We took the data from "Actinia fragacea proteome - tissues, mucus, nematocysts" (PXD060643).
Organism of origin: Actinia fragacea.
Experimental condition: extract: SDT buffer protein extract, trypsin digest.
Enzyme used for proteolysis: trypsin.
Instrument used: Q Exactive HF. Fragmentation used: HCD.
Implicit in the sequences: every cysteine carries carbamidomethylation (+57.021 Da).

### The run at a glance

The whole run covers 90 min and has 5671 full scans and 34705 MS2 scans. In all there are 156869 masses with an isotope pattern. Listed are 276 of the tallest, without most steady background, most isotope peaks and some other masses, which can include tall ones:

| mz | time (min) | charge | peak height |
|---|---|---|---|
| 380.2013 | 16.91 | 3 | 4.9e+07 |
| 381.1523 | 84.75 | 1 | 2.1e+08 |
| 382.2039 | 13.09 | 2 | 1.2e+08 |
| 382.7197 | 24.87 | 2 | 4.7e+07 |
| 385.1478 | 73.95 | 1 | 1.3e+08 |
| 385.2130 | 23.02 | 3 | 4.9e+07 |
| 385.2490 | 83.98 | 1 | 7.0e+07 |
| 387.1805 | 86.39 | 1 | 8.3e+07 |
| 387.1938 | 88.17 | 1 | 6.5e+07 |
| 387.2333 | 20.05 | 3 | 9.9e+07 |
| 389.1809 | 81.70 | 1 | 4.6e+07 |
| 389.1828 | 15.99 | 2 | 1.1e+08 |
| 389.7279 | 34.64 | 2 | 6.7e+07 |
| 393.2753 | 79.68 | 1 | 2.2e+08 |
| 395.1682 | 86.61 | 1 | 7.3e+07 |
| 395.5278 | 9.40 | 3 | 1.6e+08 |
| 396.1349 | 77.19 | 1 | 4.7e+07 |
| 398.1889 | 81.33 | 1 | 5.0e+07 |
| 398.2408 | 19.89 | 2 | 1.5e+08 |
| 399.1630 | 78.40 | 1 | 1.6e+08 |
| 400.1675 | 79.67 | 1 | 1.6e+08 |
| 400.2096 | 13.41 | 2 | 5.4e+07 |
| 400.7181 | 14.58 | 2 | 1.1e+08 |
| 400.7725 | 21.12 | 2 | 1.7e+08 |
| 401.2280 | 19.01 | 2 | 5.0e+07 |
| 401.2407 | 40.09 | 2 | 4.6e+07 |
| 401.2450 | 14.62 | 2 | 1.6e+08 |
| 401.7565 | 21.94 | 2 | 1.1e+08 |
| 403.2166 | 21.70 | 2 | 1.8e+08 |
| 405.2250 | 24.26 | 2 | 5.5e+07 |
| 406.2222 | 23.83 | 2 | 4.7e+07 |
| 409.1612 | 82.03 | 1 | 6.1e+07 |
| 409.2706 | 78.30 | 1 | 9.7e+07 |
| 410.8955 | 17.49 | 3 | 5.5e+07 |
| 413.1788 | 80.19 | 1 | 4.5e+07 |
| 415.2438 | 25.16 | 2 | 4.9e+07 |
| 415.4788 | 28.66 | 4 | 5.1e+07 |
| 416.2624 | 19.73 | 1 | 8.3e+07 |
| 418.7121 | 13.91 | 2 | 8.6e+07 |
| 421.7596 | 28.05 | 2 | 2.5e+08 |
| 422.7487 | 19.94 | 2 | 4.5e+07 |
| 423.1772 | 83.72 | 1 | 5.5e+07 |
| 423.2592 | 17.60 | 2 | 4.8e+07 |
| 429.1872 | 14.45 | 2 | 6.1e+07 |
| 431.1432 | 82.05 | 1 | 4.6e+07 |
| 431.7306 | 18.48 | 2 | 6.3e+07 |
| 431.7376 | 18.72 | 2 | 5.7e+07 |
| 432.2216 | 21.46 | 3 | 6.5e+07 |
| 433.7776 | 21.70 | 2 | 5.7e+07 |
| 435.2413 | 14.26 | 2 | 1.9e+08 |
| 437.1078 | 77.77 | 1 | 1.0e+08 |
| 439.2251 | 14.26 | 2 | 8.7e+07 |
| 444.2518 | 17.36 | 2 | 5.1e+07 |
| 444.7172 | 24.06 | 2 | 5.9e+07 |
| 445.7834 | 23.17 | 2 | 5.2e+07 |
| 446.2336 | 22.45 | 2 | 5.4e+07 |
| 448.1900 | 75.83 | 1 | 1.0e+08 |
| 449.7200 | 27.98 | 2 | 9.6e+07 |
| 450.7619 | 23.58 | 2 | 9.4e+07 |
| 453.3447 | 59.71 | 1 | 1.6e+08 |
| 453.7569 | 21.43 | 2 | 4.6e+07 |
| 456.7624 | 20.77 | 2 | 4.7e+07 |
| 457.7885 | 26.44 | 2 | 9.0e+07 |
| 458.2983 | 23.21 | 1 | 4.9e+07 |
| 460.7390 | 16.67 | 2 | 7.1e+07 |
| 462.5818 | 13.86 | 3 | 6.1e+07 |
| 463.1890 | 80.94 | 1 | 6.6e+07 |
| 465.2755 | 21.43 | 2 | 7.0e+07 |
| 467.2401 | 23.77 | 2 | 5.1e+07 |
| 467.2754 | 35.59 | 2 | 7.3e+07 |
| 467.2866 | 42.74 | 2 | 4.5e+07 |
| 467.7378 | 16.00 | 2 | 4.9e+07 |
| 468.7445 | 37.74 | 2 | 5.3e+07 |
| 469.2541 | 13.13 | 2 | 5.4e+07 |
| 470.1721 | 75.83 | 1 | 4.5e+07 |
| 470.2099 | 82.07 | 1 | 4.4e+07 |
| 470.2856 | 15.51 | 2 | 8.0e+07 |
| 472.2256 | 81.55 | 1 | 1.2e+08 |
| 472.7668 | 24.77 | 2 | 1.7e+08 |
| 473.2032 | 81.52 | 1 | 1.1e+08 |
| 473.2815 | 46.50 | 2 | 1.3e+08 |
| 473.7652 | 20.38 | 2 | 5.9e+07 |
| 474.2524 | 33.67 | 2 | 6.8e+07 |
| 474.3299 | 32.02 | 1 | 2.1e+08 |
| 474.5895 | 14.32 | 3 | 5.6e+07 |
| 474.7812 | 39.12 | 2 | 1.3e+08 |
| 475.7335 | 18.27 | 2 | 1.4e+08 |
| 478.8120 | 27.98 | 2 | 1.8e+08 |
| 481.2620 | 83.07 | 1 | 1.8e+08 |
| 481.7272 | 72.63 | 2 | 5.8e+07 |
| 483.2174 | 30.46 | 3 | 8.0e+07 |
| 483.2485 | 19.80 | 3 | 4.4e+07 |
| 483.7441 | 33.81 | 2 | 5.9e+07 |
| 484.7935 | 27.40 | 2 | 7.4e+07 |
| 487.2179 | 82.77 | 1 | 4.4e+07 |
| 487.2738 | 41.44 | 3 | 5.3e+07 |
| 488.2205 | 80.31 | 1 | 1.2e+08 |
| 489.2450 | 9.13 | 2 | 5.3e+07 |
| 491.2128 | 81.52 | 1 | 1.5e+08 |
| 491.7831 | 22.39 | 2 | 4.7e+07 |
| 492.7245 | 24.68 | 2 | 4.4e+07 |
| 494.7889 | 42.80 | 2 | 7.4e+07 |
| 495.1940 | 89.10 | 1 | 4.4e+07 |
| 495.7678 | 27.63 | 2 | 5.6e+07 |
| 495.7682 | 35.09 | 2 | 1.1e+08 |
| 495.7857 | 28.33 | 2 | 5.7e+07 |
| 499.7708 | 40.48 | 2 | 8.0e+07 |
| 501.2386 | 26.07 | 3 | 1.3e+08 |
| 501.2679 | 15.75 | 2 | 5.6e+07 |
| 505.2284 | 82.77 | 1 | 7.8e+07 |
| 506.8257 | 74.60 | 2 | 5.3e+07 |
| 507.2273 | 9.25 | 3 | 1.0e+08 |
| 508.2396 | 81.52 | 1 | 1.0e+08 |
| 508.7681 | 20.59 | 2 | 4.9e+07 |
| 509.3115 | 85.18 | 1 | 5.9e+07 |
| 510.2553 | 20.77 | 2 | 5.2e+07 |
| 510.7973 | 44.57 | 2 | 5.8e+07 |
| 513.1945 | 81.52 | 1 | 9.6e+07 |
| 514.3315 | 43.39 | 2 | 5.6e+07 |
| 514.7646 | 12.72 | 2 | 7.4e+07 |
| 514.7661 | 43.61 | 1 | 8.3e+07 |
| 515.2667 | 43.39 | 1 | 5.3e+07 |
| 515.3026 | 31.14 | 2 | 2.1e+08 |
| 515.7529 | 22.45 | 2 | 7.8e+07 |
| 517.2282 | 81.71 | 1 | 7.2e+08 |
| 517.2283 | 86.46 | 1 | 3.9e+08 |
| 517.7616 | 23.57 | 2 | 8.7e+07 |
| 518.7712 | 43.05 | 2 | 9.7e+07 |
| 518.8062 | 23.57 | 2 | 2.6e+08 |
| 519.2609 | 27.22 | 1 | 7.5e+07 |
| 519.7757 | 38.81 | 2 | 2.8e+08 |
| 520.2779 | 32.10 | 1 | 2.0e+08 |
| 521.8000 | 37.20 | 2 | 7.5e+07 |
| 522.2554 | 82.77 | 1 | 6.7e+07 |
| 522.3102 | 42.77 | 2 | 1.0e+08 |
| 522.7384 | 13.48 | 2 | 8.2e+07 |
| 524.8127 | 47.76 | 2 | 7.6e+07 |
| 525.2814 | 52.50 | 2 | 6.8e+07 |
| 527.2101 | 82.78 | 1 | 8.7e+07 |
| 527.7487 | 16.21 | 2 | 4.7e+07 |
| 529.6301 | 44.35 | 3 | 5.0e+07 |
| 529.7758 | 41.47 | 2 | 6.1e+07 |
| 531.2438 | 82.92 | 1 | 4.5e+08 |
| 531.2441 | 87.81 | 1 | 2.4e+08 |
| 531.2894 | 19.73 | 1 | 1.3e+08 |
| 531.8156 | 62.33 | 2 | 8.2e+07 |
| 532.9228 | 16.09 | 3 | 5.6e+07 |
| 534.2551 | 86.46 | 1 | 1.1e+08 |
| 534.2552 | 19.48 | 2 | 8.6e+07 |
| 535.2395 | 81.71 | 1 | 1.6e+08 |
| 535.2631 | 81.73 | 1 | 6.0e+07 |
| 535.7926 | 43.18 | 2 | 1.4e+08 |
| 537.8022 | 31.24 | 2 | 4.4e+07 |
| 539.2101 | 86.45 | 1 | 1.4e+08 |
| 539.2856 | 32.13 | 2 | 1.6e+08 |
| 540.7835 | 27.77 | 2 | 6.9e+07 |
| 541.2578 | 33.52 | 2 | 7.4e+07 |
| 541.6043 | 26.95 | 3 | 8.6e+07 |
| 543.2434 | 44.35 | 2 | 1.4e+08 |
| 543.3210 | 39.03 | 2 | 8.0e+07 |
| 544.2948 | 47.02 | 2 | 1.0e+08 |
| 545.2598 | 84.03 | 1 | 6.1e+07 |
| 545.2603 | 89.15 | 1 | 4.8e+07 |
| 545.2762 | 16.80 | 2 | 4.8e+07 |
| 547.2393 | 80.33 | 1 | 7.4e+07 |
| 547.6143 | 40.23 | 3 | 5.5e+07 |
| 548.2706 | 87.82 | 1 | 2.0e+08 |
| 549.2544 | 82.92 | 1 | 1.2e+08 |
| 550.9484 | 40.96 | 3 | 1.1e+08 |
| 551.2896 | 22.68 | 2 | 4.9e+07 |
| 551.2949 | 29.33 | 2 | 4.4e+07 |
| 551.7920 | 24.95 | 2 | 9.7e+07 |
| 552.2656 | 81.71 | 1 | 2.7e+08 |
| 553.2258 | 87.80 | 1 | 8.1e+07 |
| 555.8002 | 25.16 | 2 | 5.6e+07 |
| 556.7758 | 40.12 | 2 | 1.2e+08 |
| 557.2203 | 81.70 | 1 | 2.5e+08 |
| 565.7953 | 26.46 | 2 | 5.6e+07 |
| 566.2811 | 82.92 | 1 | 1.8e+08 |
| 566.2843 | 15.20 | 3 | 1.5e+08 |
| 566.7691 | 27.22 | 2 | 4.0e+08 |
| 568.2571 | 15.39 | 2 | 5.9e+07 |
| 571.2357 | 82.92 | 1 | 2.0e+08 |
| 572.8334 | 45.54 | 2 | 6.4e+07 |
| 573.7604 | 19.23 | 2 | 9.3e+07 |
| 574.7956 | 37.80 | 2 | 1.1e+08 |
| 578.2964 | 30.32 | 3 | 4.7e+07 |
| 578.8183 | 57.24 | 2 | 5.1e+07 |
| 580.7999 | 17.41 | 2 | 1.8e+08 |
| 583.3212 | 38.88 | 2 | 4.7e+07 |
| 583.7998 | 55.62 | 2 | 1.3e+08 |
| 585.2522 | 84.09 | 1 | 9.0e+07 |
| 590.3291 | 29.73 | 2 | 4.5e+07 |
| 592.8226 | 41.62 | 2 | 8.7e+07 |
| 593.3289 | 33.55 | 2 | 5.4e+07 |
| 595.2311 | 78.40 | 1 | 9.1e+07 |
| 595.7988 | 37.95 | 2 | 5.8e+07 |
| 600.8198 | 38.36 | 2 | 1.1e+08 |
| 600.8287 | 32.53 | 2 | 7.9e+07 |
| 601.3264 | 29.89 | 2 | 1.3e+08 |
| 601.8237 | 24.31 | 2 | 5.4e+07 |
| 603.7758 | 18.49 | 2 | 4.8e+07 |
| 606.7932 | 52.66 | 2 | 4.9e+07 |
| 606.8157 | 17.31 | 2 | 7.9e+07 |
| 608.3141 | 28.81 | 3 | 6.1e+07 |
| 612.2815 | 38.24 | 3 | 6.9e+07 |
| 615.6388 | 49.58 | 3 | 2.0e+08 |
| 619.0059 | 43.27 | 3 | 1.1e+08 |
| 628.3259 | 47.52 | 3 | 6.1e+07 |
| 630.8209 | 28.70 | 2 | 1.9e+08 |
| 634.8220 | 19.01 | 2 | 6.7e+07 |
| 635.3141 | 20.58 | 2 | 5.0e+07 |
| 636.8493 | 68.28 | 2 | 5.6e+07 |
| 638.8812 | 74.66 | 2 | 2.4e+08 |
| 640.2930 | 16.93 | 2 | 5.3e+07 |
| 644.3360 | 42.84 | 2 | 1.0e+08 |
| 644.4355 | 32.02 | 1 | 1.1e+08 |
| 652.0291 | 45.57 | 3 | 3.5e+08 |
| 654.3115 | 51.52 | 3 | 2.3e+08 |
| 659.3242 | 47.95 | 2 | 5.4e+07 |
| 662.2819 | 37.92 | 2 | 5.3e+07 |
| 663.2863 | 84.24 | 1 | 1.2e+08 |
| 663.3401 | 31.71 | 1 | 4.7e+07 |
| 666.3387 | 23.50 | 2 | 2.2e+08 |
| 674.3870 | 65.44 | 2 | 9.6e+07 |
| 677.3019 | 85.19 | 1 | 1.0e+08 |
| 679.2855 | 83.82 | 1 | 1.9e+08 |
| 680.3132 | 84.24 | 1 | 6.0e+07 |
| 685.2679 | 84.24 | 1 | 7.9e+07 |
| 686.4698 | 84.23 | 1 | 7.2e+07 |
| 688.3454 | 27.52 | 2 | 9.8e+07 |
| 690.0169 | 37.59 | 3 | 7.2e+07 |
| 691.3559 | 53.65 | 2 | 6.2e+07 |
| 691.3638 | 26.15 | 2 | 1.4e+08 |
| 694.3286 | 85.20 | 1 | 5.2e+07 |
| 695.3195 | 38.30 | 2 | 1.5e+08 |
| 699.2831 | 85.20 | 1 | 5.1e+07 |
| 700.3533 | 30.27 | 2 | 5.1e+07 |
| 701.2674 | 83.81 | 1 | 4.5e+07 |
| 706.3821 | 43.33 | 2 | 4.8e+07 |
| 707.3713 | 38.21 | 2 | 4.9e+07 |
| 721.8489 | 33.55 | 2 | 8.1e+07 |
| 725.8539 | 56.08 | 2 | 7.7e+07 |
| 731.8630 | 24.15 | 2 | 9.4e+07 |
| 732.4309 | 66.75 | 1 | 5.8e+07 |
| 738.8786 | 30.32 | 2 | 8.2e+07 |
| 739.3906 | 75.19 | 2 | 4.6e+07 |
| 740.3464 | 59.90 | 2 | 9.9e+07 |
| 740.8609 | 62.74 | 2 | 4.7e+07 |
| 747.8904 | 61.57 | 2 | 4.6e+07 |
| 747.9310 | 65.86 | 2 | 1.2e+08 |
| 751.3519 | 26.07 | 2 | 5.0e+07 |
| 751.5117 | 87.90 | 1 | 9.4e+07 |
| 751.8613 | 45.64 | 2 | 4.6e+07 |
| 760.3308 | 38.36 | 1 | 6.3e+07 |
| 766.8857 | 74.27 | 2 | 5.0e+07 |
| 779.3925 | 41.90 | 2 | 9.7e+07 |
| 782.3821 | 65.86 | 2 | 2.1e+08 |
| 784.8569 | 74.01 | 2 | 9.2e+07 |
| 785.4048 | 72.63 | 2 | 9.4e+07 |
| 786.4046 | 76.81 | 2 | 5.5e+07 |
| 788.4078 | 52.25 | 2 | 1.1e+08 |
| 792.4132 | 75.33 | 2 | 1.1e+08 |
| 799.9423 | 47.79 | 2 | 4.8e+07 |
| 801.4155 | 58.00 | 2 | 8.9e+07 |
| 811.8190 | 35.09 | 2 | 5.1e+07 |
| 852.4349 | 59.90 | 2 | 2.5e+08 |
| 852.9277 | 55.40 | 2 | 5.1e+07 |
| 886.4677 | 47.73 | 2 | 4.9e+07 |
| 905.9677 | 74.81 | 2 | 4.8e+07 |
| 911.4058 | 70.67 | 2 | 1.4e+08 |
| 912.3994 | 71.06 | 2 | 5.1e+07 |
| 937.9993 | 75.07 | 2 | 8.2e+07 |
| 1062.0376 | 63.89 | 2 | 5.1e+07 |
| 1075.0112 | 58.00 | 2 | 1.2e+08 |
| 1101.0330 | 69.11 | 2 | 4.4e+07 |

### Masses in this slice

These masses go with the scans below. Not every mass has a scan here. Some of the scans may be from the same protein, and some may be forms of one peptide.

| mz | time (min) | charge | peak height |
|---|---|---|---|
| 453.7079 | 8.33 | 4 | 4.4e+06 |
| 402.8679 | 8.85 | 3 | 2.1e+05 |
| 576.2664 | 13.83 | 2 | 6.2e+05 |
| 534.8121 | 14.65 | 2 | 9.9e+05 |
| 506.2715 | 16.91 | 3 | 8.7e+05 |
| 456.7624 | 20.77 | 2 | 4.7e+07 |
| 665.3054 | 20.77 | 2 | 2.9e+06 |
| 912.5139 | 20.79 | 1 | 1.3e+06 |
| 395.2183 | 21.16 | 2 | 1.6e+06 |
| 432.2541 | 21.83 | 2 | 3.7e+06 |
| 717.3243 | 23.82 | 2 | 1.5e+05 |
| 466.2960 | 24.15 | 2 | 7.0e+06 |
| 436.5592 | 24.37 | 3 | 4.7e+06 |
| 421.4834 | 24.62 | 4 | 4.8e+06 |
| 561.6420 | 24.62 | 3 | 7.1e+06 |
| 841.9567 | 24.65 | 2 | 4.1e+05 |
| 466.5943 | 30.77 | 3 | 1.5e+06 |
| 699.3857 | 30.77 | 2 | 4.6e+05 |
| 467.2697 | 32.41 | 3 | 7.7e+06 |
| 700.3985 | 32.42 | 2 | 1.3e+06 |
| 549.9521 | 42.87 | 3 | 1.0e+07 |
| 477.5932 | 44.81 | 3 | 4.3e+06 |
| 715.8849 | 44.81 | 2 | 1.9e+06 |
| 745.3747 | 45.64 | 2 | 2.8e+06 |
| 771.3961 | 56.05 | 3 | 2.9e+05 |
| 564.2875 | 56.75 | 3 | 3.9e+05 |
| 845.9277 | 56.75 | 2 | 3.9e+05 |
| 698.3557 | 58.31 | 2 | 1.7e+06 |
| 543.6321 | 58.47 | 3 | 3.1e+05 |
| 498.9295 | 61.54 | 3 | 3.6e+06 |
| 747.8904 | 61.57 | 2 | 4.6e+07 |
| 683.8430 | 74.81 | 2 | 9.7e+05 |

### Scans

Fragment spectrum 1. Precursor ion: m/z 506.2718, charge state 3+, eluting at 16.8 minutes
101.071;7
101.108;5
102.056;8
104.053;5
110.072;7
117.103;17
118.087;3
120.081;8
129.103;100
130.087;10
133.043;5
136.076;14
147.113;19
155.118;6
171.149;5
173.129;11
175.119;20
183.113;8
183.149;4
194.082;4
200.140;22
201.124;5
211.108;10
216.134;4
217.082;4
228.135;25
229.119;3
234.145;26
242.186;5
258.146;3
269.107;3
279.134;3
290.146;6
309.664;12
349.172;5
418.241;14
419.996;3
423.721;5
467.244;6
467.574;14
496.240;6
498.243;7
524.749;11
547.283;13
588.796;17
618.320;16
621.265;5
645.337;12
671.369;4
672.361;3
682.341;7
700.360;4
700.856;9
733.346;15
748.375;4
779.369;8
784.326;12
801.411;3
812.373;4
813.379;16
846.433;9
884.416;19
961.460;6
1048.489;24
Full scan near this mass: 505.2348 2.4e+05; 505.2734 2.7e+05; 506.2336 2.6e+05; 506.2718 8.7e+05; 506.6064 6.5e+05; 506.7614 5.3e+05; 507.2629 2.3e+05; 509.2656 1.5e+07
Peptide candidates:
- VQLKSDLDAEKDR, probability 99%
Peak labels:
ion	m/z
immonium Q	101.071
immonium K	101.108
immonium E	102.056
y1	175.119
a2	200.140
b2-17	211.108
b2	228.135
y2	290.146
y5^2+	309.664
y3	418.241
y7^2+	423.721
y9^2+	524.749
y4	547.283
y10^2+	588.796
y5	618.320
y11^2+	645.337
b6	671.369
y12-18^2+	700.360
y12-17^2+	700.856
y6	733.346
y7	846.433
y8	961.460
y9	1048.489

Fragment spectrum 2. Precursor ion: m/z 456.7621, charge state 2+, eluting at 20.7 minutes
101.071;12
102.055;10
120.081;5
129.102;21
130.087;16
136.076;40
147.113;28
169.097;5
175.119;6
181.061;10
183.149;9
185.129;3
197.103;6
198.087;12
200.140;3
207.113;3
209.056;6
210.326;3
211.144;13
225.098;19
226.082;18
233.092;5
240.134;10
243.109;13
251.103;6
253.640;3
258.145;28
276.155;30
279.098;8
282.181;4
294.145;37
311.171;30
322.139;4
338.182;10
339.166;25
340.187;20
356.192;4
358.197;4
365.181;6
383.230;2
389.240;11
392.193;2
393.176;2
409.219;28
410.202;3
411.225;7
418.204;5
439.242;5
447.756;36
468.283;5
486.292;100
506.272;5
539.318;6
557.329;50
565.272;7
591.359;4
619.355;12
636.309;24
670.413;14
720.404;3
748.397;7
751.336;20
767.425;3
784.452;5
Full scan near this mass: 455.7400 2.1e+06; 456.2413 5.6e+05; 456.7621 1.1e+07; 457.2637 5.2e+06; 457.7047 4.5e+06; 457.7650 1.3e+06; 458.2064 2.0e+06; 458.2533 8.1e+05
Peptide candidates:
- QNIAPLEK, probability 99%
Peak labels:
ion	m/z
a1	101.071
immonium E	102.055
y1-18	129.102
y1-17	130.087
y1	147.113
internal-AP	169.097
internal-PL-28	183.149
internal-IA	185.129
internal-PL	211.144
b2-18	225.098
b2-17	226.082
b2	243.109
y2-18	258.145
y2	276.155
internal-IAP	282.181
b3-18	338.182
b3-17	339.166
internal-PLE	340.187
b3	356.192
y3	389.240
b4-18	409.219
b4-17	410.202
internal-APLE	411.225
parent-18^2+	447.756
y4-18	468.283
y4	486.292
b5-18	506.272
y5-18	539.318
y5	557.329
b6-18	619.355
y6	670.413
b7-18	748.397
y7-17	767.425
y7	784.452

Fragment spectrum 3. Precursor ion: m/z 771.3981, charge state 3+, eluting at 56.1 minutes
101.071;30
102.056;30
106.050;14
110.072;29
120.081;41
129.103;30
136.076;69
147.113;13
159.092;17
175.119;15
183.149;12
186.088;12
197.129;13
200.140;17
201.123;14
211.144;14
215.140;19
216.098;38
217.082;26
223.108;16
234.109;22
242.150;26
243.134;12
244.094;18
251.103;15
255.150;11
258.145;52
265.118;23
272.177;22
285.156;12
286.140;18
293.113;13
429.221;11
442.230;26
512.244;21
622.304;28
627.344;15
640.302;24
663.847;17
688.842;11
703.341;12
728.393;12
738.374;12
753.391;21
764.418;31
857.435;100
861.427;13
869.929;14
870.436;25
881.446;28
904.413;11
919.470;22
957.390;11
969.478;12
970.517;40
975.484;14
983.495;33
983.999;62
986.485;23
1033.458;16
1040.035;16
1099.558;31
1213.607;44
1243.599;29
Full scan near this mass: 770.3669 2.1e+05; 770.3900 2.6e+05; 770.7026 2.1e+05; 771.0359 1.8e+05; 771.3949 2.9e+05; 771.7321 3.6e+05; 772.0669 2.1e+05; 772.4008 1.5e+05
Peptide candidates:
- VRELETEIENISSTHVQLQS, probability 99%
Peak labels:
ion	m/z
immonium Q	101.071
immonium E	102.056
y1	106.050
immonium H	110.072
b2-17^2+	120.081
internal-IS	201.123
internal-EL-28	215.140
y2-18	216.098
y2-17	217.082
y2	234.109
internal-QL	242.150
internal-EL	243.134
internal-EN	244.094
b7^2+	429.221
b5	627.344
b11^2+	663.847
b6	728.393
y19^3+	738.374
b7	857.435
b15-17^2+	861.427
b15^2+	869.929
b15^2+ isotope	870.436
y8-18	881.446
b16^2+	919.470
b8	970.517
b17^2+	983.495
b17^2+ isotope	983.999
y9	986.485
b18^2+	1040.035
b9	1099.558
b10	1213.607

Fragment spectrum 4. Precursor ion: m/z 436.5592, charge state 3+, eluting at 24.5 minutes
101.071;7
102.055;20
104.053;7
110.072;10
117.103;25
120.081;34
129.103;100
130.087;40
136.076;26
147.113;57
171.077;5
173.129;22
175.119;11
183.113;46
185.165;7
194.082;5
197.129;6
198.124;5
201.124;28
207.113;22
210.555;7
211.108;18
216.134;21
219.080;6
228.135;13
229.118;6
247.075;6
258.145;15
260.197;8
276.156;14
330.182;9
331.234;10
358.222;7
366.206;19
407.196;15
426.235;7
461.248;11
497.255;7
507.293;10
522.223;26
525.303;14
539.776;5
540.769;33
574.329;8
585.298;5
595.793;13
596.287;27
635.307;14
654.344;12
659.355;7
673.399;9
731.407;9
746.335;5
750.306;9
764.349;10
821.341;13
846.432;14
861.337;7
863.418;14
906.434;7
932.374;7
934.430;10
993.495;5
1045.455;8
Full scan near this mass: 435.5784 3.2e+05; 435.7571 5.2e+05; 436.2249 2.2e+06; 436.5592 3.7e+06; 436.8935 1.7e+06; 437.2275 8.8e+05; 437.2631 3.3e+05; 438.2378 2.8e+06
Peptide candidates:
- VQSFDERDALK, probability 99%
Peak labels:
ion	m/z
immonium Q	101.071
immonium E	102.055
immonium F	120.081
y1-18	129.103
y1-17	130.087
y1	147.113
b2-17	211.108
b2	228.135
y2	260.197
y3	331.234
y6^2+	366.206
y8^2+	497.255
y9^2+	540.769
y10-18^2+	595.793
y10-17^2+	596.287
y6	731.407
y7	846.432
y8	993.495
Probable co-eluting peptide: EVSKVEIDMEK/3 at m/z 436.22, with b2 229.118, y2 276.156, y3 407.196, y4 522.223, y5 635.307, y6 764.349, y7 863.418

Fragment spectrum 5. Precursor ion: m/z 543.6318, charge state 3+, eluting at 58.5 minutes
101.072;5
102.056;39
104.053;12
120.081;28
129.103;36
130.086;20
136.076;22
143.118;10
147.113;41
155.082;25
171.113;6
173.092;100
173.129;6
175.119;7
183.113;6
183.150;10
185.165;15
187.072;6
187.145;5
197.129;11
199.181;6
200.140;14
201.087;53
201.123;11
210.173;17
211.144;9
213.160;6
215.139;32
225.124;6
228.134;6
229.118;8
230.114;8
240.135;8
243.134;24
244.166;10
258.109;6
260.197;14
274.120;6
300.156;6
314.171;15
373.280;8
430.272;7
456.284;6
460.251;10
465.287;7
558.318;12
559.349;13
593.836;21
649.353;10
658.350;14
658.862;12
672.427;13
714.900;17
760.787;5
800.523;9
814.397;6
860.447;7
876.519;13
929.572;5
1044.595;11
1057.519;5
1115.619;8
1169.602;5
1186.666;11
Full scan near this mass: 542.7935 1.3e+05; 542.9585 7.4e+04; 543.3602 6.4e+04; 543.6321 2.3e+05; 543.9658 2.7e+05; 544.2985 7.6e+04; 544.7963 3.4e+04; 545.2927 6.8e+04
Peptide candidates:
- AELEAADEKIADLLK, probability 99%
Peak labels:
ion	m/z
immonium E	102.056
y1-18	129.103
y1-17	130.086
y1	147.113
a2	173.092
internal-AD	187.072
y3^2+	187.145
b2	201.087
internal-DL-28	201.123
internal-EL-28	215.139
internal-EL-18	225.124
internal-DL	229.118
internal-EL	243.134
internal-AAD	258.109
y2	260.197
internal-IAD	300.156
b3	314.171
y3	373.280
y8-18^2+	456.284
y8^2+	465.287
y10^2+	558.318
y5	559.349
y11^2+	593.836
y12-18^2+	649.353
y12^2+	658.350
y6	672.427
y13^2+	714.900
y7	800.523
y8	929.572
y9	1044.595
y10	1115.619
y11	1186.666

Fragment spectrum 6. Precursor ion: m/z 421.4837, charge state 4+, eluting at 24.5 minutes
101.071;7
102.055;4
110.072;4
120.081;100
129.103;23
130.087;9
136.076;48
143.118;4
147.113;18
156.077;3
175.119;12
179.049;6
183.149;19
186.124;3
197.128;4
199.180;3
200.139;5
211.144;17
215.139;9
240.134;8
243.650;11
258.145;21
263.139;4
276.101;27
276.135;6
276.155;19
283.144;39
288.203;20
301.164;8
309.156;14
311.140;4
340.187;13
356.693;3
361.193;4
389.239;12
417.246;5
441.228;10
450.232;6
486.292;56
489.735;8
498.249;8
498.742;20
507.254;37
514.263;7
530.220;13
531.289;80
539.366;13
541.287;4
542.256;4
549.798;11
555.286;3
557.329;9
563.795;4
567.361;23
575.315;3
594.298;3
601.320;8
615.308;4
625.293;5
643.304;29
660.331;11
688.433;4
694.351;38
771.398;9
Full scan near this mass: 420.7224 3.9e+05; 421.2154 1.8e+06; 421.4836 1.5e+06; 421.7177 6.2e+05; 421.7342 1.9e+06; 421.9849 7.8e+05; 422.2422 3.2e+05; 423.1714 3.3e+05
Compared with scan 2, the neutral mass is about 770.40 Da heavier. Recurring here: that scan's y1, y2, y3, y4 and y5.
Peptide candidates:
- ERDELKQNIAPLEK, probability 99%
Peak labels:
ion	m/z
immonium Q	101.071
a1	102.055
y1-18	129.103
y1-17	130.087
y1	147.113
y4^2+	243.650
y2-18	258.145
y2	276.155
internal-PLE	340.187
y3	389.239
b7-18^2+	441.228
b7^2+	450.232
y4	486.292
b8-18^2+	498.249
b8-17^2+	498.742
b8^2+	507.254
internal-RDEL	514.263
b4	530.220
b9-17^2+	555.286
y5	557.329
b9^2+	563.795
a5	615.308
b5-18	625.293
b5	643.304
b6	771.398

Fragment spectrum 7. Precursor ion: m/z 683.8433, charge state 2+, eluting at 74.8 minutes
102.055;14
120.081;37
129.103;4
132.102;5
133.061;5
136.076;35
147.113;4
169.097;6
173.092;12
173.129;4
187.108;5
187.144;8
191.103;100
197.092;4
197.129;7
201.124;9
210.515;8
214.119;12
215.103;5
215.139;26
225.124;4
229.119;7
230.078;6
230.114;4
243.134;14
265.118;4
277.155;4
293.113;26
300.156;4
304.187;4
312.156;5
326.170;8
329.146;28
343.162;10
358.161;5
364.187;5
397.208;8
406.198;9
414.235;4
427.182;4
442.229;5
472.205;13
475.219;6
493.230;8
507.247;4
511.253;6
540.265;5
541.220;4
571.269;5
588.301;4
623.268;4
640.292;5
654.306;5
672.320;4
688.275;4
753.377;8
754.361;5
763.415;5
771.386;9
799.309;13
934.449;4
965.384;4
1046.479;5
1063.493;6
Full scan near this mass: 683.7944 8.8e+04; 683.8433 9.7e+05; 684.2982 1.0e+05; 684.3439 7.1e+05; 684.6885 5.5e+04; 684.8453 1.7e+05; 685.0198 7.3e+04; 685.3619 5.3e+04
Peptide candidates:
- VNDLESLYEITA, probability 99%
Peak labels:
ion	m/z
immonium E	102.055
immonium Y	136.076
y2-18	173.092
internal-SL-28	173.129
internal-IT-28	187.144
y2	191.103
b2-17	197.092
internal-IT-18	197.129
internal-SL	201.124
b2	214.119
internal-IT	215.139
internal-LE-18	225.124
internal-DL	229.119
internal-ND	230.078
internal-LE	243.134
internal-YE-28	265.118
internal-LY	277.155
internal-YE	293.113
y3	304.187
b3	329.146
internal-NDL	343.162
internal-DLE	358.161
internal-SLY	364.187
internal-LYE	406.198
a4	414.235
b4	442.229
internal-NDLE	472.205
internal-ESLY	493.230
internal-YEIT	507.247
b5	571.269
b6-18	640.292
b7-18	753.377
b7-17	754.361
b7	771.386
b8	934.449
b9-17	1046.479
b9	1063.493

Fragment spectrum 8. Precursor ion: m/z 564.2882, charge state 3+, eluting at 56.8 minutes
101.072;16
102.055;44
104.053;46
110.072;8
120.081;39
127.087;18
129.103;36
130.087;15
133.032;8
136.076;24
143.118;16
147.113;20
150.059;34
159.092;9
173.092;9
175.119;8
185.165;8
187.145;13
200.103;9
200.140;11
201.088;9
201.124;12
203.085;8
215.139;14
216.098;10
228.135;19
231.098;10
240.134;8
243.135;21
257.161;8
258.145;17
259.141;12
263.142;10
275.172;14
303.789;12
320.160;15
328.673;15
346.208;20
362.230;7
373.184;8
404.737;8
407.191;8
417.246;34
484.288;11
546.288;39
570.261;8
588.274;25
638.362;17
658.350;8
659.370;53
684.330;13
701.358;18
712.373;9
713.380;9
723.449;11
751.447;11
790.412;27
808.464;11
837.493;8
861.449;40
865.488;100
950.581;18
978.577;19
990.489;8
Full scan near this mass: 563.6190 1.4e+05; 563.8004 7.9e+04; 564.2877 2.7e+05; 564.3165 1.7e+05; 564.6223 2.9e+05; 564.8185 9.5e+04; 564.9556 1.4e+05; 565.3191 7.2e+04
Peptide candidates:
- [Carbamyl]-SKNTNLEAMLEAAQK, probability 85%
Peak labels:
ion	m/z
immonium Q	101.072
immonium E	102.055
immonium M	104.053
y1-18	129.103
y1-17	130.087
y1	147.113
y2-18	257.161
y2-17	258.145
b2	259.141
y2	275.172
y3	346.208
b3	373.184
b7-17^2+	407.191
y4	417.246
y5	546.288
b5-18	570.261
b5	588.274
y6	659.370
b6-17	684.330
b6	701.358
y7	790.412
y8	861.449
y9	990.489

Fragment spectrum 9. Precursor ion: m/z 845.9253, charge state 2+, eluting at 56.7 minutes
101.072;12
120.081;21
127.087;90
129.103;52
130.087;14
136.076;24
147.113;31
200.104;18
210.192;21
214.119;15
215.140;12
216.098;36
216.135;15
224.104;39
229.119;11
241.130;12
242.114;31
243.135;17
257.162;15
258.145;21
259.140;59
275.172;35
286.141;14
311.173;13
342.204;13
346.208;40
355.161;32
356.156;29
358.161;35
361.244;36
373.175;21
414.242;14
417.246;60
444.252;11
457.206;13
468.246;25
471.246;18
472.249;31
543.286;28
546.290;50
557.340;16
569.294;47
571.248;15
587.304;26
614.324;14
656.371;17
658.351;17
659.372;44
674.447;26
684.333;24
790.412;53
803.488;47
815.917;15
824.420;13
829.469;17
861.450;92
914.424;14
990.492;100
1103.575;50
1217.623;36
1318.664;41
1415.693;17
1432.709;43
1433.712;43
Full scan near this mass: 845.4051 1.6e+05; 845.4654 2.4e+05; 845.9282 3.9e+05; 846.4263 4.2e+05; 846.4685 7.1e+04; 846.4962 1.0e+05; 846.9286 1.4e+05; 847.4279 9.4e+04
Same neutral mass as scan 8, at another charge and at about the same time. Shared peaks include that scan's y2, y3, y4, y5, y6, y7, y8 and y9.
Peptide candidates:
- [Carbamyl]-SKNTNLEAMLEAAQK, probability 65%
- SK[Carbamyl]NTNLEAMLEAAQK, probability 20%
Peak labels under the best match:
ion	m/z
immonium Q	101.072
y1-18	129.103
y1-17	130.087
y1	147.113
internal-AQ	200.104
internal-LE-28	215.140
internal-NT	216.098
b2-18	241.130
b2-17	242.114
internal-LE	243.135
y2-18	257.162
y2-17	258.145
b2	259.140
y2	275.172
y3	346.208
b3-17	356.156
y4	417.246
b4-17	457.206
y10-18^2+	543.286
y5	546.290
b5-17	571.248
y6	659.372
b6-17	684.333
y7	790.412
y8	861.450
y9	990.492
y10	1103.575
y11	1217.623
y12	1318.664
y13-17	1415.693
y13	1432.709
y13 isotope	1433.712

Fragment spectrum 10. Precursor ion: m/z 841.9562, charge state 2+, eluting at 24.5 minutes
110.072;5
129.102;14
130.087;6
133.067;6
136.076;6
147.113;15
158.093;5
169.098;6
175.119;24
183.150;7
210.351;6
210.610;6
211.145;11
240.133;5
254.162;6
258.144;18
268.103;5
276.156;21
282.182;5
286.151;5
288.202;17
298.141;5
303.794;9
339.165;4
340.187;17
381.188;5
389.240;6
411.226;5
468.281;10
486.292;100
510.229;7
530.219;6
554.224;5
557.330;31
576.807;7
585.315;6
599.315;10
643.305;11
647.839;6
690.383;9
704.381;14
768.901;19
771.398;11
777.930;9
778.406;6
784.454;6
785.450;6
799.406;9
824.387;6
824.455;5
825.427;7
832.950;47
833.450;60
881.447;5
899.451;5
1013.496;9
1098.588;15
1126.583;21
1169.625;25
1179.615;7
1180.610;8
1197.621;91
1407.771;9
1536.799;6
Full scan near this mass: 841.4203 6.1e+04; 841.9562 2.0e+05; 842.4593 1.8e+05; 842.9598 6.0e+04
The same neutral mass as scan 6, in a different charge state and at about the same time. Recurring here: scan 6's b4, b5, b6, y1, y2, y3, y4 and y5.
Peptide candidates:
- ERDELKQNIAPLEK, probability 99%
Peak labels:
ion	m/z
y1-18	129.102
y1-17	130.087
y1	147.113
internal-AP	169.098
internal-PL-28	183.150
internal-PL	211.145
y2-18	258.144
y2	276.156
internal-IAP	282.182
b2	286.151
internal-PLE	340.187
y3	389.240
internal-APLE	411.226
y4-18	468.281
y4	486.292
b4	530.219
y5	557.330
b10^2+	599.315
b5	643.305
b11^2+	647.839
y12-18^2+	690.383
b12^2+	704.381
b13^2+	768.901
b6	771.398
y7	784.454
parent-18^2+	832.950
parent-17^2+	833.450
b7-18	881.447
b7	899.451
b8	1013.496
a9	1098.588
b9	1126.583
a10	1169.625
b10-18	1179.615
b10-17	1180.610
b10	1197.621
b12	1407.771
b13	1536.799

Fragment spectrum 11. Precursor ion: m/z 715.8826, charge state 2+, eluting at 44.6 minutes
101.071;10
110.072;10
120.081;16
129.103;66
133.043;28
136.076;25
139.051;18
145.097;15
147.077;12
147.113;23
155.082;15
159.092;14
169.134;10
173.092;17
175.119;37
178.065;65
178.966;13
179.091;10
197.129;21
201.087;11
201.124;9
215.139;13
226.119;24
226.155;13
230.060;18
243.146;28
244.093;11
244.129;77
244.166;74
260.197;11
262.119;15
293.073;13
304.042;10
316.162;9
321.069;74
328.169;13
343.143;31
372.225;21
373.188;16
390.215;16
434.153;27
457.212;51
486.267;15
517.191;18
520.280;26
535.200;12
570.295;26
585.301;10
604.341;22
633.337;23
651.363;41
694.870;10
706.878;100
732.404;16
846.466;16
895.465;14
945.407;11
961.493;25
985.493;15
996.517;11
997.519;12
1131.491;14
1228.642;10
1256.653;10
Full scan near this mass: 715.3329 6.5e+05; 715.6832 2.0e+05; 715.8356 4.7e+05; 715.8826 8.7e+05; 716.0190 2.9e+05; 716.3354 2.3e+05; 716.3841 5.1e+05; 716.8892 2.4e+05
Peptide candidates:
- EALRDEIASLSAR, probability 99%
Peak labels:
ion	m/z
a2	173.092
y1	175.119
b2	201.087
y3-17	316.162
b5	585.301
y6	604.341
y12^2+	651.363
parent-18^2+	706.878
y8	846.466
y9	961.493
b9	985.493
b12	1256.653

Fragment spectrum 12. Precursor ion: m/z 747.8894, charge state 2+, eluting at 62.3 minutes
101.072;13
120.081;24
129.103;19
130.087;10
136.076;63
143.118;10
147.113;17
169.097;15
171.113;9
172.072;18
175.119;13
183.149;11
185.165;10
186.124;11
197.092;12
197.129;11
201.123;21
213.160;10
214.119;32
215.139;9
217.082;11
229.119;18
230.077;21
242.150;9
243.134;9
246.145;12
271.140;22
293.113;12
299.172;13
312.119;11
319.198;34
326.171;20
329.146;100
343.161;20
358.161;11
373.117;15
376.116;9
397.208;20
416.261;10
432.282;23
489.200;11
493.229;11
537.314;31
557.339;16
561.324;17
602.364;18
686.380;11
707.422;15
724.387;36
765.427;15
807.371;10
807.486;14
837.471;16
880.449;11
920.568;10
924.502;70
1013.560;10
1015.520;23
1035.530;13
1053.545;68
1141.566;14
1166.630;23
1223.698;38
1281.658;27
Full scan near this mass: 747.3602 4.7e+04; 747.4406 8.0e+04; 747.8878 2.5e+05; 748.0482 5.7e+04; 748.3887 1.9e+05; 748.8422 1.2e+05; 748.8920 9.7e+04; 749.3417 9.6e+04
Relative to scan 7, this peptide measures about 128.09 Da heavier. Shared peaks include that scan's b2 and b3. Shifted by that mass: scan 7's y2 to 319.198 (y3 here), y3 to 432.282 (y4 here).
Peptide candidates:
- VNDLESLYEITAK, probability 99%
Peak labels:
ion	m/z
y1-18	129.103
y1-17	130.087
immonium Y	136.076
y1	147.113
a2	186.124
b2-17	197.092
internal-IT-18	197.129
y2-17	201.123
b2	214.119
internal-IT	215.139
internal-ES	217.082
internal-DL	229.119
internal-ND	230.077
internal-LE	243.134
internal-YE	293.113
b3-17	312.119
y3	319.198
b3	329.146
internal-NDL	343.161
internal-DLE	358.161
y4	432.282
internal-ESLY	493.229
y5	561.324
y6	724.387
y7	837.471
y8	924.502
y9-18	1035.530
y9	1053.545
y10	1166.630
y11	1281.658

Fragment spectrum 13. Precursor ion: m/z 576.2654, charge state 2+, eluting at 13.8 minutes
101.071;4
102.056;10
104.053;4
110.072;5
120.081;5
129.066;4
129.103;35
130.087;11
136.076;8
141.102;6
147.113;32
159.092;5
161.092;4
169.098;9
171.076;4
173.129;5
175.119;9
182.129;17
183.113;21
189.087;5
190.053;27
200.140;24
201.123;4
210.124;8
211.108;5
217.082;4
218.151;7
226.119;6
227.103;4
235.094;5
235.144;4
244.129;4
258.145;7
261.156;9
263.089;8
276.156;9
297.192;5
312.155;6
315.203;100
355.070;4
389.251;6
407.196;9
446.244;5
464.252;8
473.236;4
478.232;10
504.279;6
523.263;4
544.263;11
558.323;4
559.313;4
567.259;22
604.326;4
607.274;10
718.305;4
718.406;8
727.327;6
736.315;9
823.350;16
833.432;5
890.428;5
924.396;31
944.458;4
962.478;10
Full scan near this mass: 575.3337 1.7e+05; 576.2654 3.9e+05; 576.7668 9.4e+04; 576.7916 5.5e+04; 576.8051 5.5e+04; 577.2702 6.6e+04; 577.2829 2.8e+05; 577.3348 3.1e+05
Peptide candidates:
- QVTSEEAMEK, probability 99%
Peak labels:
ion	m/z
a1	101.071
immonium E	102.056
immonium M	104.053
y1-18	129.103
y1-17	130.087
y1	147.113
a2	200.140
b2-18	210.124
b2-17	211.108
y2-18	258.145
y2	276.156
b3-17	312.155
y3	407.196
y4	478.232
parent-18^2+	567.259
y5	607.274
y6-18	718.305
b7-18	727.327
y6	736.315
y7	823.350
y8	924.396

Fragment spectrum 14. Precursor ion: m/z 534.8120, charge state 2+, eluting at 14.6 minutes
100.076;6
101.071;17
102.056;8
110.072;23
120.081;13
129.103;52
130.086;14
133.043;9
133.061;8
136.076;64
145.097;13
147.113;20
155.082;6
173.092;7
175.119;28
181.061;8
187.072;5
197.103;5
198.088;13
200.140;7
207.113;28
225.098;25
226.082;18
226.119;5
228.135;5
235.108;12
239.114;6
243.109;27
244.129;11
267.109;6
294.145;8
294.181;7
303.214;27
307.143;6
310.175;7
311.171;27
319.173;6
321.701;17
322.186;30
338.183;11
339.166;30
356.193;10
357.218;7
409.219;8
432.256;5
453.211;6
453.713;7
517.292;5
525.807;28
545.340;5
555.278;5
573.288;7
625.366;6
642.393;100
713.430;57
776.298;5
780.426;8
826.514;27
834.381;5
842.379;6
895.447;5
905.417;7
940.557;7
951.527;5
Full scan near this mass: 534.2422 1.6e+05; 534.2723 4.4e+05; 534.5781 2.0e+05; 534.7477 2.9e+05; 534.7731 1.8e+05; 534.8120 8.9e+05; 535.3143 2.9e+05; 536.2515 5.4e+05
Relative to scan 2, this peptide measures about 156.10 Da heavier. The peaks in common include that scan's b2 and b3. Moved by the same mass: that scan's y1 to 303.214 (y2 here), y2 to 432.256 (y3 here), y3 to 545.340 (y4 here), y4 to 642.393 (y5 here), y5 to 713.430 (y6 here).
Peptide candidates:
- QNIAPLEKR, probability 99%
Peak labels:
ion	m/z
a1	101.071
immonium E	102.056
y1	175.119
internal-NI-28	200.140
b2-18	225.098
b2-17	226.082
internal-NI	228.135
b2	243.109
y2	303.214
y5^2+	321.701
b3-18	338.183
b3-17	339.166
b3	356.193
y6^2+	357.218
b4-18	409.219
y3	432.256
parent-18^2+	525.807
y4	545.340
y5-17	625.366
y5	642.393
y6	713.430
y7	826.514
y8	940.557

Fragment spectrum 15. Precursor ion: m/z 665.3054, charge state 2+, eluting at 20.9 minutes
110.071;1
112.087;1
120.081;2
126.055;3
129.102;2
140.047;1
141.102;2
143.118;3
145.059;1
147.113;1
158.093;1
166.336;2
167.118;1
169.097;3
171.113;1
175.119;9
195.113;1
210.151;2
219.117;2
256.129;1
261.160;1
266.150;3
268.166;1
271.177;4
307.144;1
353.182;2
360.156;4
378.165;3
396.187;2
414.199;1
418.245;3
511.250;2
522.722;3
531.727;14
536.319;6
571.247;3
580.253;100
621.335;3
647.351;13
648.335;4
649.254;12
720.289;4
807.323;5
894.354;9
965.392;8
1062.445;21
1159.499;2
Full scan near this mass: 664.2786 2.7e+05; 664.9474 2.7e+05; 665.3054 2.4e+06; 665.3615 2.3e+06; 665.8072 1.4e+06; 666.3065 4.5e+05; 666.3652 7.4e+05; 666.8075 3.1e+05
Peptide candidates: no peptide assigned

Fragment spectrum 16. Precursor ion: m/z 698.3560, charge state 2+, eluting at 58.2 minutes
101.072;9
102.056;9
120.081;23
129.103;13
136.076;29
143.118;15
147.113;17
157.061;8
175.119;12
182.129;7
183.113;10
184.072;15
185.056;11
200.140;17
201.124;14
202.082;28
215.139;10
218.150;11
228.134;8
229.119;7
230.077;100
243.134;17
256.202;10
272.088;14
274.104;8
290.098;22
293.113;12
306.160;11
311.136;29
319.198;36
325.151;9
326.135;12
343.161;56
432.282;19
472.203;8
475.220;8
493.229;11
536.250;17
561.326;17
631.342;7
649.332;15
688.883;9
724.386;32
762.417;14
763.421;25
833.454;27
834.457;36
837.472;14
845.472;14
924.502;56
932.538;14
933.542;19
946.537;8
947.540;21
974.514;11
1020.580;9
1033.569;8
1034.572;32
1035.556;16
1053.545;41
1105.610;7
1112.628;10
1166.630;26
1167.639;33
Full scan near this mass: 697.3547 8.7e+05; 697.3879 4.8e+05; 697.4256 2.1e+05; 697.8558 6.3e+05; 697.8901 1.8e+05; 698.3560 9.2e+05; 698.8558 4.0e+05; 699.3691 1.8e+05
Relative to scan 12, the neutral mass is about 99.07 Da lighter. Recurring here: that scan's y3, y4, y5, y6, y7, y8, y9 and y10. Shifted by that mass: scan 12's b3 to 230.077 (b2 here).
Peptide candidates:
- NDLESLYEITAK, probability 99%
Peak labels:
ion	m/z
immonium E	102.056
y1-18	129.103
immonium Y	136.076
y1	147.113
y2-18	200.140
y2-17	201.124
a2	202.082
internal-IT	215.139
y2	218.150
internal-DL	229.119
b2	230.077
internal-LE	243.134
internal-YE	293.113
y3	319.198
b3-18	325.151
b3-17	326.135
b3	343.161
y4	432.282
b4	472.203
internal-ESLY	493.229
y5	561.326
y6	724.386
y7	837.472
y8	924.502
y9	1053.545
y10	1166.630
y10 isotope	1167.639

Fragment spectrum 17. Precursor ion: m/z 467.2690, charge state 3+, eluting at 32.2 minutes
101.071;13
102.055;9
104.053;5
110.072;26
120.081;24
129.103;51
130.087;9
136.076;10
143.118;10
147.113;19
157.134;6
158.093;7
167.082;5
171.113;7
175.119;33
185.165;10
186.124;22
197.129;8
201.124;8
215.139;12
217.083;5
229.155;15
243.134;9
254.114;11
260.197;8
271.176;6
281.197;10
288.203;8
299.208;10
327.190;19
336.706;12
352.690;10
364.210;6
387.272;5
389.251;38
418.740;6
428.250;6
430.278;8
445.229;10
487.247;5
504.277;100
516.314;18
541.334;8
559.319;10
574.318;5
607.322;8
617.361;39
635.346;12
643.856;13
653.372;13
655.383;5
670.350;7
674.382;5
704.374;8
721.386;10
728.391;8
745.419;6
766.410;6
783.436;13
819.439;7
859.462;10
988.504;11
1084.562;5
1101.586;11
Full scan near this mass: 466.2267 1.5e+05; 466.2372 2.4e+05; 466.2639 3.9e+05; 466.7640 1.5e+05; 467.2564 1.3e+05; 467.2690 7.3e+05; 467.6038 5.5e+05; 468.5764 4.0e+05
Peptide candidates:
- IGKLENQIDTLR, probability 99%
Peak labels:
ion	m/z
immonium Q	101.071
immonium E	102.055
a2	143.118
y1-17	158.093
b2	171.113
y1	175.119
y3-18^2+	186.124
internal-TL-18	197.129
internal-TL	215.139
internal-DT	217.083
internal-LE	243.134
b3-18	281.197
y2	288.203
b3	299.208
y6-18^2+	364.210
y3	389.251
internal-GKLE	428.250
y4-17	487.247
y4	504.277
b5	541.334
y5	617.361
y11-17^2+	635.346
y11^2+	643.856
b6	655.383
y6-17	728.391
y6	745.419
b7-17	766.410
b7	783.436
y7	859.462
y8	988.504
y9-17	1084.562
y9	1101.586

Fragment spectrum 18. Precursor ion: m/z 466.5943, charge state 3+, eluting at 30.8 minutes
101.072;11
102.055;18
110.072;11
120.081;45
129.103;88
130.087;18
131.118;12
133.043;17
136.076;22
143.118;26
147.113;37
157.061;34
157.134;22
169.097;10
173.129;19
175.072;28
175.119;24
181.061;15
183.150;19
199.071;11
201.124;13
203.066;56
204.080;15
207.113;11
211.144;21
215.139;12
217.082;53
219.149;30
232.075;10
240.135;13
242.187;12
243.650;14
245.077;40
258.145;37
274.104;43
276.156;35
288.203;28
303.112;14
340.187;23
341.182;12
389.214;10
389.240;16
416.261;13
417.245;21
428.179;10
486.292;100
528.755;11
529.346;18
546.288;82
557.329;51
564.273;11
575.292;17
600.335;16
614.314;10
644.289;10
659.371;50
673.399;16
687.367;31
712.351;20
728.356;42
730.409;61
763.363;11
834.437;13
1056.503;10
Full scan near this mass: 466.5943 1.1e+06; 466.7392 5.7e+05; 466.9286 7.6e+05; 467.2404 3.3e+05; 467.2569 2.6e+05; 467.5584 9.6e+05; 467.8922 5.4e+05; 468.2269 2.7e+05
Compared with scan 10, the neutral mass is about 285.14 Da lighter. Shared peaks include scan 10's y1, y2, y3, y4 and y5. Shifted by that mass: scan 10's b4 to 245.077 (b2 here), b7 to 614.314 (b5 here), b8 to 728.356 (b6 here).
Peptide candidates:
- DELKQNIAPLEK, probability 99%
Peak labels:
ion	m/z
immonium Q	101.072
immonium E	102.055
y1-18	129.103
y1-17	130.087
y1	147.113
a2	217.082
y4^2+	243.650
b2	245.077
y2-18	258.145
y2	276.156
internal-PLE	340.187
y3	389.240
y4	486.292
y5	557.329
b5	614.314
b6	728.356
Probable co-eluting peptide: ICAACLHWGNAK/3 at m/z 467.56, with y4 389.214, y5 575.292, y6 712.351, y9 1056.503

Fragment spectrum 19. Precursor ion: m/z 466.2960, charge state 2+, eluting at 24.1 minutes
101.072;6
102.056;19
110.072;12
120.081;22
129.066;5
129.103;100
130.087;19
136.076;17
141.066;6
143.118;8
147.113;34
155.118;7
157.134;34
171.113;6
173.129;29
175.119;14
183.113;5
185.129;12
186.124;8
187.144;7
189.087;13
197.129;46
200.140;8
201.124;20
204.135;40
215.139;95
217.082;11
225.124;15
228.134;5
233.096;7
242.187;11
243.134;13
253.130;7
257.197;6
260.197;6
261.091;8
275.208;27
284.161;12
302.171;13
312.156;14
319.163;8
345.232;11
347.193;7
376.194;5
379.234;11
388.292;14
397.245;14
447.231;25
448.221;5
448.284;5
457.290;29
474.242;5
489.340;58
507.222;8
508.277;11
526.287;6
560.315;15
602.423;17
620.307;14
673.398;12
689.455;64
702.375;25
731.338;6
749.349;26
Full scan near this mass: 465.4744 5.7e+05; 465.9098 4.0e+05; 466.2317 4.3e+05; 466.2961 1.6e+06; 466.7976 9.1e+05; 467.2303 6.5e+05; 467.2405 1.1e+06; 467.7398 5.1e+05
Peptide candidates:
- ELSITLKK, probability 99%
Peak labels:
ion	m/z
a1	102.056
y1-18	129.103
y1-17	130.087
y1	147.113
a2	215.139
b2-18	225.124
b2	243.134
y2-18	257.197
y2	275.208
a3	302.171
b3-18	312.156
y6^2+	345.232
y3	388.292
parent-18^2+	457.290
y4	489.340
b5-18	526.287
y5	602.423
y6	689.455
Probable co-eluting peptide: ALELCAEK/2 at m/z 467.24, with b2 185.129, y3 347.193, y4 507.222, y5 620.307, y6 749.349

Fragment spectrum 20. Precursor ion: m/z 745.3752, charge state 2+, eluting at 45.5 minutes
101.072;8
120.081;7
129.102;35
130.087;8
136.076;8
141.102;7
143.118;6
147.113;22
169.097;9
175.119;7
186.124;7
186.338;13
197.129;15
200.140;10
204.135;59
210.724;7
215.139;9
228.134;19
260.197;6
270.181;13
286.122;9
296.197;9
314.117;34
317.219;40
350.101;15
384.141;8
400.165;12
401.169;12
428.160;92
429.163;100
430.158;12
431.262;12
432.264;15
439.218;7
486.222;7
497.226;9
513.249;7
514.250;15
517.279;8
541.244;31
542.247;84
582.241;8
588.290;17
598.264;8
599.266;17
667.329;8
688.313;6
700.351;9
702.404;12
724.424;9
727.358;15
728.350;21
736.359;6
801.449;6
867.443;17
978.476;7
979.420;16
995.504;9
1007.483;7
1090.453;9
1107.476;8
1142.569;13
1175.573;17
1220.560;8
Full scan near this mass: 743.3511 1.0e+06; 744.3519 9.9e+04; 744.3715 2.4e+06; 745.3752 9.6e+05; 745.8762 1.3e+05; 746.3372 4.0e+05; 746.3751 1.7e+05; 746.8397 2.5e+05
Peptide candidates:
- VGILQDELDESGSK, probability 90%
Peak labels:
ion	m/z
immonium Q	101.072
a2	129.102
y1-17	130.087
y1	147.113
b3	270.181
y12^2+	667.329
parent-18^2+	736.359
y9	979.420
y10-17	1090.453
y10	1107.476
y11	1220.560
Probable co-eluting peptide: SDM[Oxidation]FQTVDLYEK/2 at m/z 746.34, with b3 350.101, y3 439.218, y7 867.443, y8 995.504, y9 1142.569

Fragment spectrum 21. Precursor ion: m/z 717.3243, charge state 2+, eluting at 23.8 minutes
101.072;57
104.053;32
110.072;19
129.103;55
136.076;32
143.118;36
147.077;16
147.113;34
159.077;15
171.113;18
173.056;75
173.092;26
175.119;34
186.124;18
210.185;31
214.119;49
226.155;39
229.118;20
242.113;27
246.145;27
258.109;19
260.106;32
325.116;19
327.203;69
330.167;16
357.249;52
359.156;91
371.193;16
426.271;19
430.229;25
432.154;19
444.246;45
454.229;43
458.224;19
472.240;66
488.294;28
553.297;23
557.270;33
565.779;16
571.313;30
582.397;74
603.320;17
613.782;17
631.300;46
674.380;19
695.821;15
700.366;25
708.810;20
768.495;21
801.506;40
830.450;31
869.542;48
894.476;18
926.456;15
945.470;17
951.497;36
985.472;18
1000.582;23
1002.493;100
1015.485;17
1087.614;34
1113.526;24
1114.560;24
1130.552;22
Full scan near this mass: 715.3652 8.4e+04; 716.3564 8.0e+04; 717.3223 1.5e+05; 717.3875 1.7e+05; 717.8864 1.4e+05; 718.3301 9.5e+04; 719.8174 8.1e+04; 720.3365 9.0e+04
Peptide candidates:
- [Carbamyl]-EMQGDLNDANKR, probability 90%
Peak labels:
ion	m/z
immonium Q	101.072
immonium M	104.053
b1	173.056
y1	175.119
b3	432.154
y4	488.294
y10-17^2+	557.270
y10^2+	565.779
y5	603.320
y11^2+	631.300
parent-17^2+	708.810
y7	830.450
y8	945.470
y9-17	985.472
y9	1002.493
y10-17	1113.526
y10	1130.552

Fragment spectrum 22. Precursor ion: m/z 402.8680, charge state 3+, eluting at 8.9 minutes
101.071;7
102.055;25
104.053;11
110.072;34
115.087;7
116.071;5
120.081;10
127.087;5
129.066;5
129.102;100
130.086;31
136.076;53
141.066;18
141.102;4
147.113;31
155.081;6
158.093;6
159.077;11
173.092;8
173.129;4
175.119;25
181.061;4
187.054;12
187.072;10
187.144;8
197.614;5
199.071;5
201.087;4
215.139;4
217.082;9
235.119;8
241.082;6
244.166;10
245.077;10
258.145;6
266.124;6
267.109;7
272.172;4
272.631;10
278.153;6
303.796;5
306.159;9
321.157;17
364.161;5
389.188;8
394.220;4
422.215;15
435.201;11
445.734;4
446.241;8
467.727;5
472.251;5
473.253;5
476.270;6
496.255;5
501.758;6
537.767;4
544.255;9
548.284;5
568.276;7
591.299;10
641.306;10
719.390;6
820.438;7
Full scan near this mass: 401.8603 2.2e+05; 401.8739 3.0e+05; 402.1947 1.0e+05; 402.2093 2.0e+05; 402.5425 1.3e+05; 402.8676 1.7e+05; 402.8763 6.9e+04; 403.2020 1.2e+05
Peptide candidates:
- ADEATKDSLEK, probability 99%
Peak labels:
ion	m/z
immonium E	102.055
y1-18	129.102
y1-17	130.086
y1	147.113
a2	159.077
b2	187.072
y2-18	258.145
y8^2+	446.241
y4	476.270
y9-18^2+	501.758
y10^2+	568.276
y5	591.299
y6	719.390
y7	820.438

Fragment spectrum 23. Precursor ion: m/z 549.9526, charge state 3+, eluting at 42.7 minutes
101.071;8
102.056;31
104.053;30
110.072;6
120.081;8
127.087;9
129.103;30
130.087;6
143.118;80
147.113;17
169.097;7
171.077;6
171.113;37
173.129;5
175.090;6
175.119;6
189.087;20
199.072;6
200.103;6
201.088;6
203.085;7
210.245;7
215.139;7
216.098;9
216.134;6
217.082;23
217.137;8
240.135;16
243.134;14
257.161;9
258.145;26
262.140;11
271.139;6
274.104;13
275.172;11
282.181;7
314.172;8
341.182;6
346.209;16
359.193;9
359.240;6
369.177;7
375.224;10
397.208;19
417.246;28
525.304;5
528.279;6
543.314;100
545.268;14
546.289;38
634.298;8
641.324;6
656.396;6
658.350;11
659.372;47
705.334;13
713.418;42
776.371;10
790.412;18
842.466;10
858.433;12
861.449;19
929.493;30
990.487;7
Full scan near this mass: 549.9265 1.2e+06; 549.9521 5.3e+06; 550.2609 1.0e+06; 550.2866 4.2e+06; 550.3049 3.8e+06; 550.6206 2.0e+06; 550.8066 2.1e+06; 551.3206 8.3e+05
Relative to scan 8, the neutral mass is about 43.01 Da lighter. Shared peaks include that scan's y2, y3, y4, y5, y6, y7, y8 and y9. Shifted by that mass: scan 8's b2 to 216.134, b5 to 545.268, b6 to 658.350.
Peptide candidates:
- SKNTNLEAMLEAAQK, probability 99%
Peak labels:
ion	m/z
immonium Q	101.071
immonium E	102.056
immonium M	104.053
y1-18	129.103
y1-17	130.087
y1	147.113
b2	216.134
y2-18	257.161
y2-17	258.145
internal-AAQ	271.139
y2	275.172
internal-LEA	314.172
y3	346.209
y4	417.246
y5-18	528.279
b5	545.268
y5	546.289
b6-17	641.324
b6	658.350
y6	659.372
y7	790.412
b8	858.433
y8	861.449
y9	990.487

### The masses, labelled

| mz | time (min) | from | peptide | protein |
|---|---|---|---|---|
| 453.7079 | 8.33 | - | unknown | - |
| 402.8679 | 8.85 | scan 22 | ADEATKDSLEK | Major antigen-like (A0A6P8ILG1) |
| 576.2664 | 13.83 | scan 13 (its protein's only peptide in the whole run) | QVTSEEAMEK | small monomeric GTPase (A0A6P8IYQ7) (rests on one peptide) |
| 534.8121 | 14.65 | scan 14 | QNIAPLEKR | Major antigen-like (A0A6P8ILG1) |
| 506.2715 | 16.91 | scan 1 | VQLKSDLDAEKDR | Major antigen-like (A0A6P8ILG1) |
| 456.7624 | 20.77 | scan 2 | QNIAPLEK | Major antigen-like (A0A6P8ILG1) |
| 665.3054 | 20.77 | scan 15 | unknown | - |
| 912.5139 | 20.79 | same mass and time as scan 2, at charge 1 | QNIAPLEK | Major antigen-like (A0A6P8ILG1) |
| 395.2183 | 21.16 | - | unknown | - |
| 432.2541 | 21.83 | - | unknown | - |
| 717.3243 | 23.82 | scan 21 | [Carbamyl]-EMQGDLNDANKR | Major antigen-like (A0A6P8ILG1) |
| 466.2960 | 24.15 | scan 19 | ELSITLKK | Major antigen-like (A0A6P8ILG1) |
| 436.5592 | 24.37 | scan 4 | VQSFDERDALK | Major antigen-like (A0A6P8ILG1) |
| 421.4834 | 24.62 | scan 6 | ERDELKQNIAPLEK | Major antigen-like (A0A6P8ILG1) |
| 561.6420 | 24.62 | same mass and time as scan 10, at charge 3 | ERDELKQNIAPLEK | Major antigen-like (A0A6P8ILG1) |
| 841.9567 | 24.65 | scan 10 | ERDELKQNIAPLEK | Major antigen-like (A0A6P8ILG1) |
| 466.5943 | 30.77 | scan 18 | DELKQNIAPLEK | Major antigen-like (A0A6P8ILG1) |
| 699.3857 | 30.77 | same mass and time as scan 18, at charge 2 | DELKQNIAPLEK | Major antigen-like (A0A6P8ILG1) |
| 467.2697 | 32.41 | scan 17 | IGKLENQIDTLR | Major antigen-like (A0A6P8ILG1) |
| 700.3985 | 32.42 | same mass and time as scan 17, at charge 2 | IGKLENQIDTLR | Major antigen-like (A0A6P8ILG1) |
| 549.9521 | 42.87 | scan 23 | SKNTNLEAMLEAAQK | Major antigen-like (A0A6P8ILG1) |
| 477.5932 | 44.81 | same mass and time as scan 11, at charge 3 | EALRDEIASLSAR | Major antigen-like (A0A6P8ILG1) |
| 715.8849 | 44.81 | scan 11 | EALRDEIASLSAR | Major antigen-like (A0A6P8ILG1) |
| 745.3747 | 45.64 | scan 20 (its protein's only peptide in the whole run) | VGILQDELDESGSK | Protein phosphatase 1 regulatory subunit 21 (A0A6P8I3P5) (rests on one peptide) |
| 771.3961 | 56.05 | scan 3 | VRELETEIENISSTHVQLQS | Major antigen-like (A0A6P8ILG1) |
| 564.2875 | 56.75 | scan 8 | [Carbamyl]-SKNTNLEAMLEAAQK | Major antigen-like (A0A6P8ILG1) |
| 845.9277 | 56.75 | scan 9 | [Carbamyl]-SKNTNLEAMLEAAQK (site uncertain) | Major antigen-like (A0A6P8ILG1) |
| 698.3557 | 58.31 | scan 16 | NDLESLYEITAK | Major antigen-like (A0A6P8ILG1) |
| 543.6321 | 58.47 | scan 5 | AELEAADEKIADLLK | Major antigen-like (A0A6P8ILG1) |
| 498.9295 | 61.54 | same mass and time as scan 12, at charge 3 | VNDLESLYEITAK | Major antigen-like (A0A6P8ILG1) |
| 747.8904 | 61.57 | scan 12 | VNDLESLYEITAK | Major antigen-like (A0A6P8ILG1) |
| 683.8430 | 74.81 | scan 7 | VNDLESLYEITA | Major antigen-like (A0A6P8ILG1) |

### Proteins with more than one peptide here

- Scans 1, 2, 3, 4, 5, 6, 7, 8, 9, 10, 11, 12, 14, 16, 17, 18, 19, 21, 22 and 23: 17 peptides of Major antigen-like (LOC116302485, A0A6P8ILG1, Actinia tenebrosa). These scans cover residues 212-224, 382-389, 418-437, 460-487, 514-528, 531-543, 616-627, 733-743, 866-876, 885-899 and 950-961 of its 2835 residues.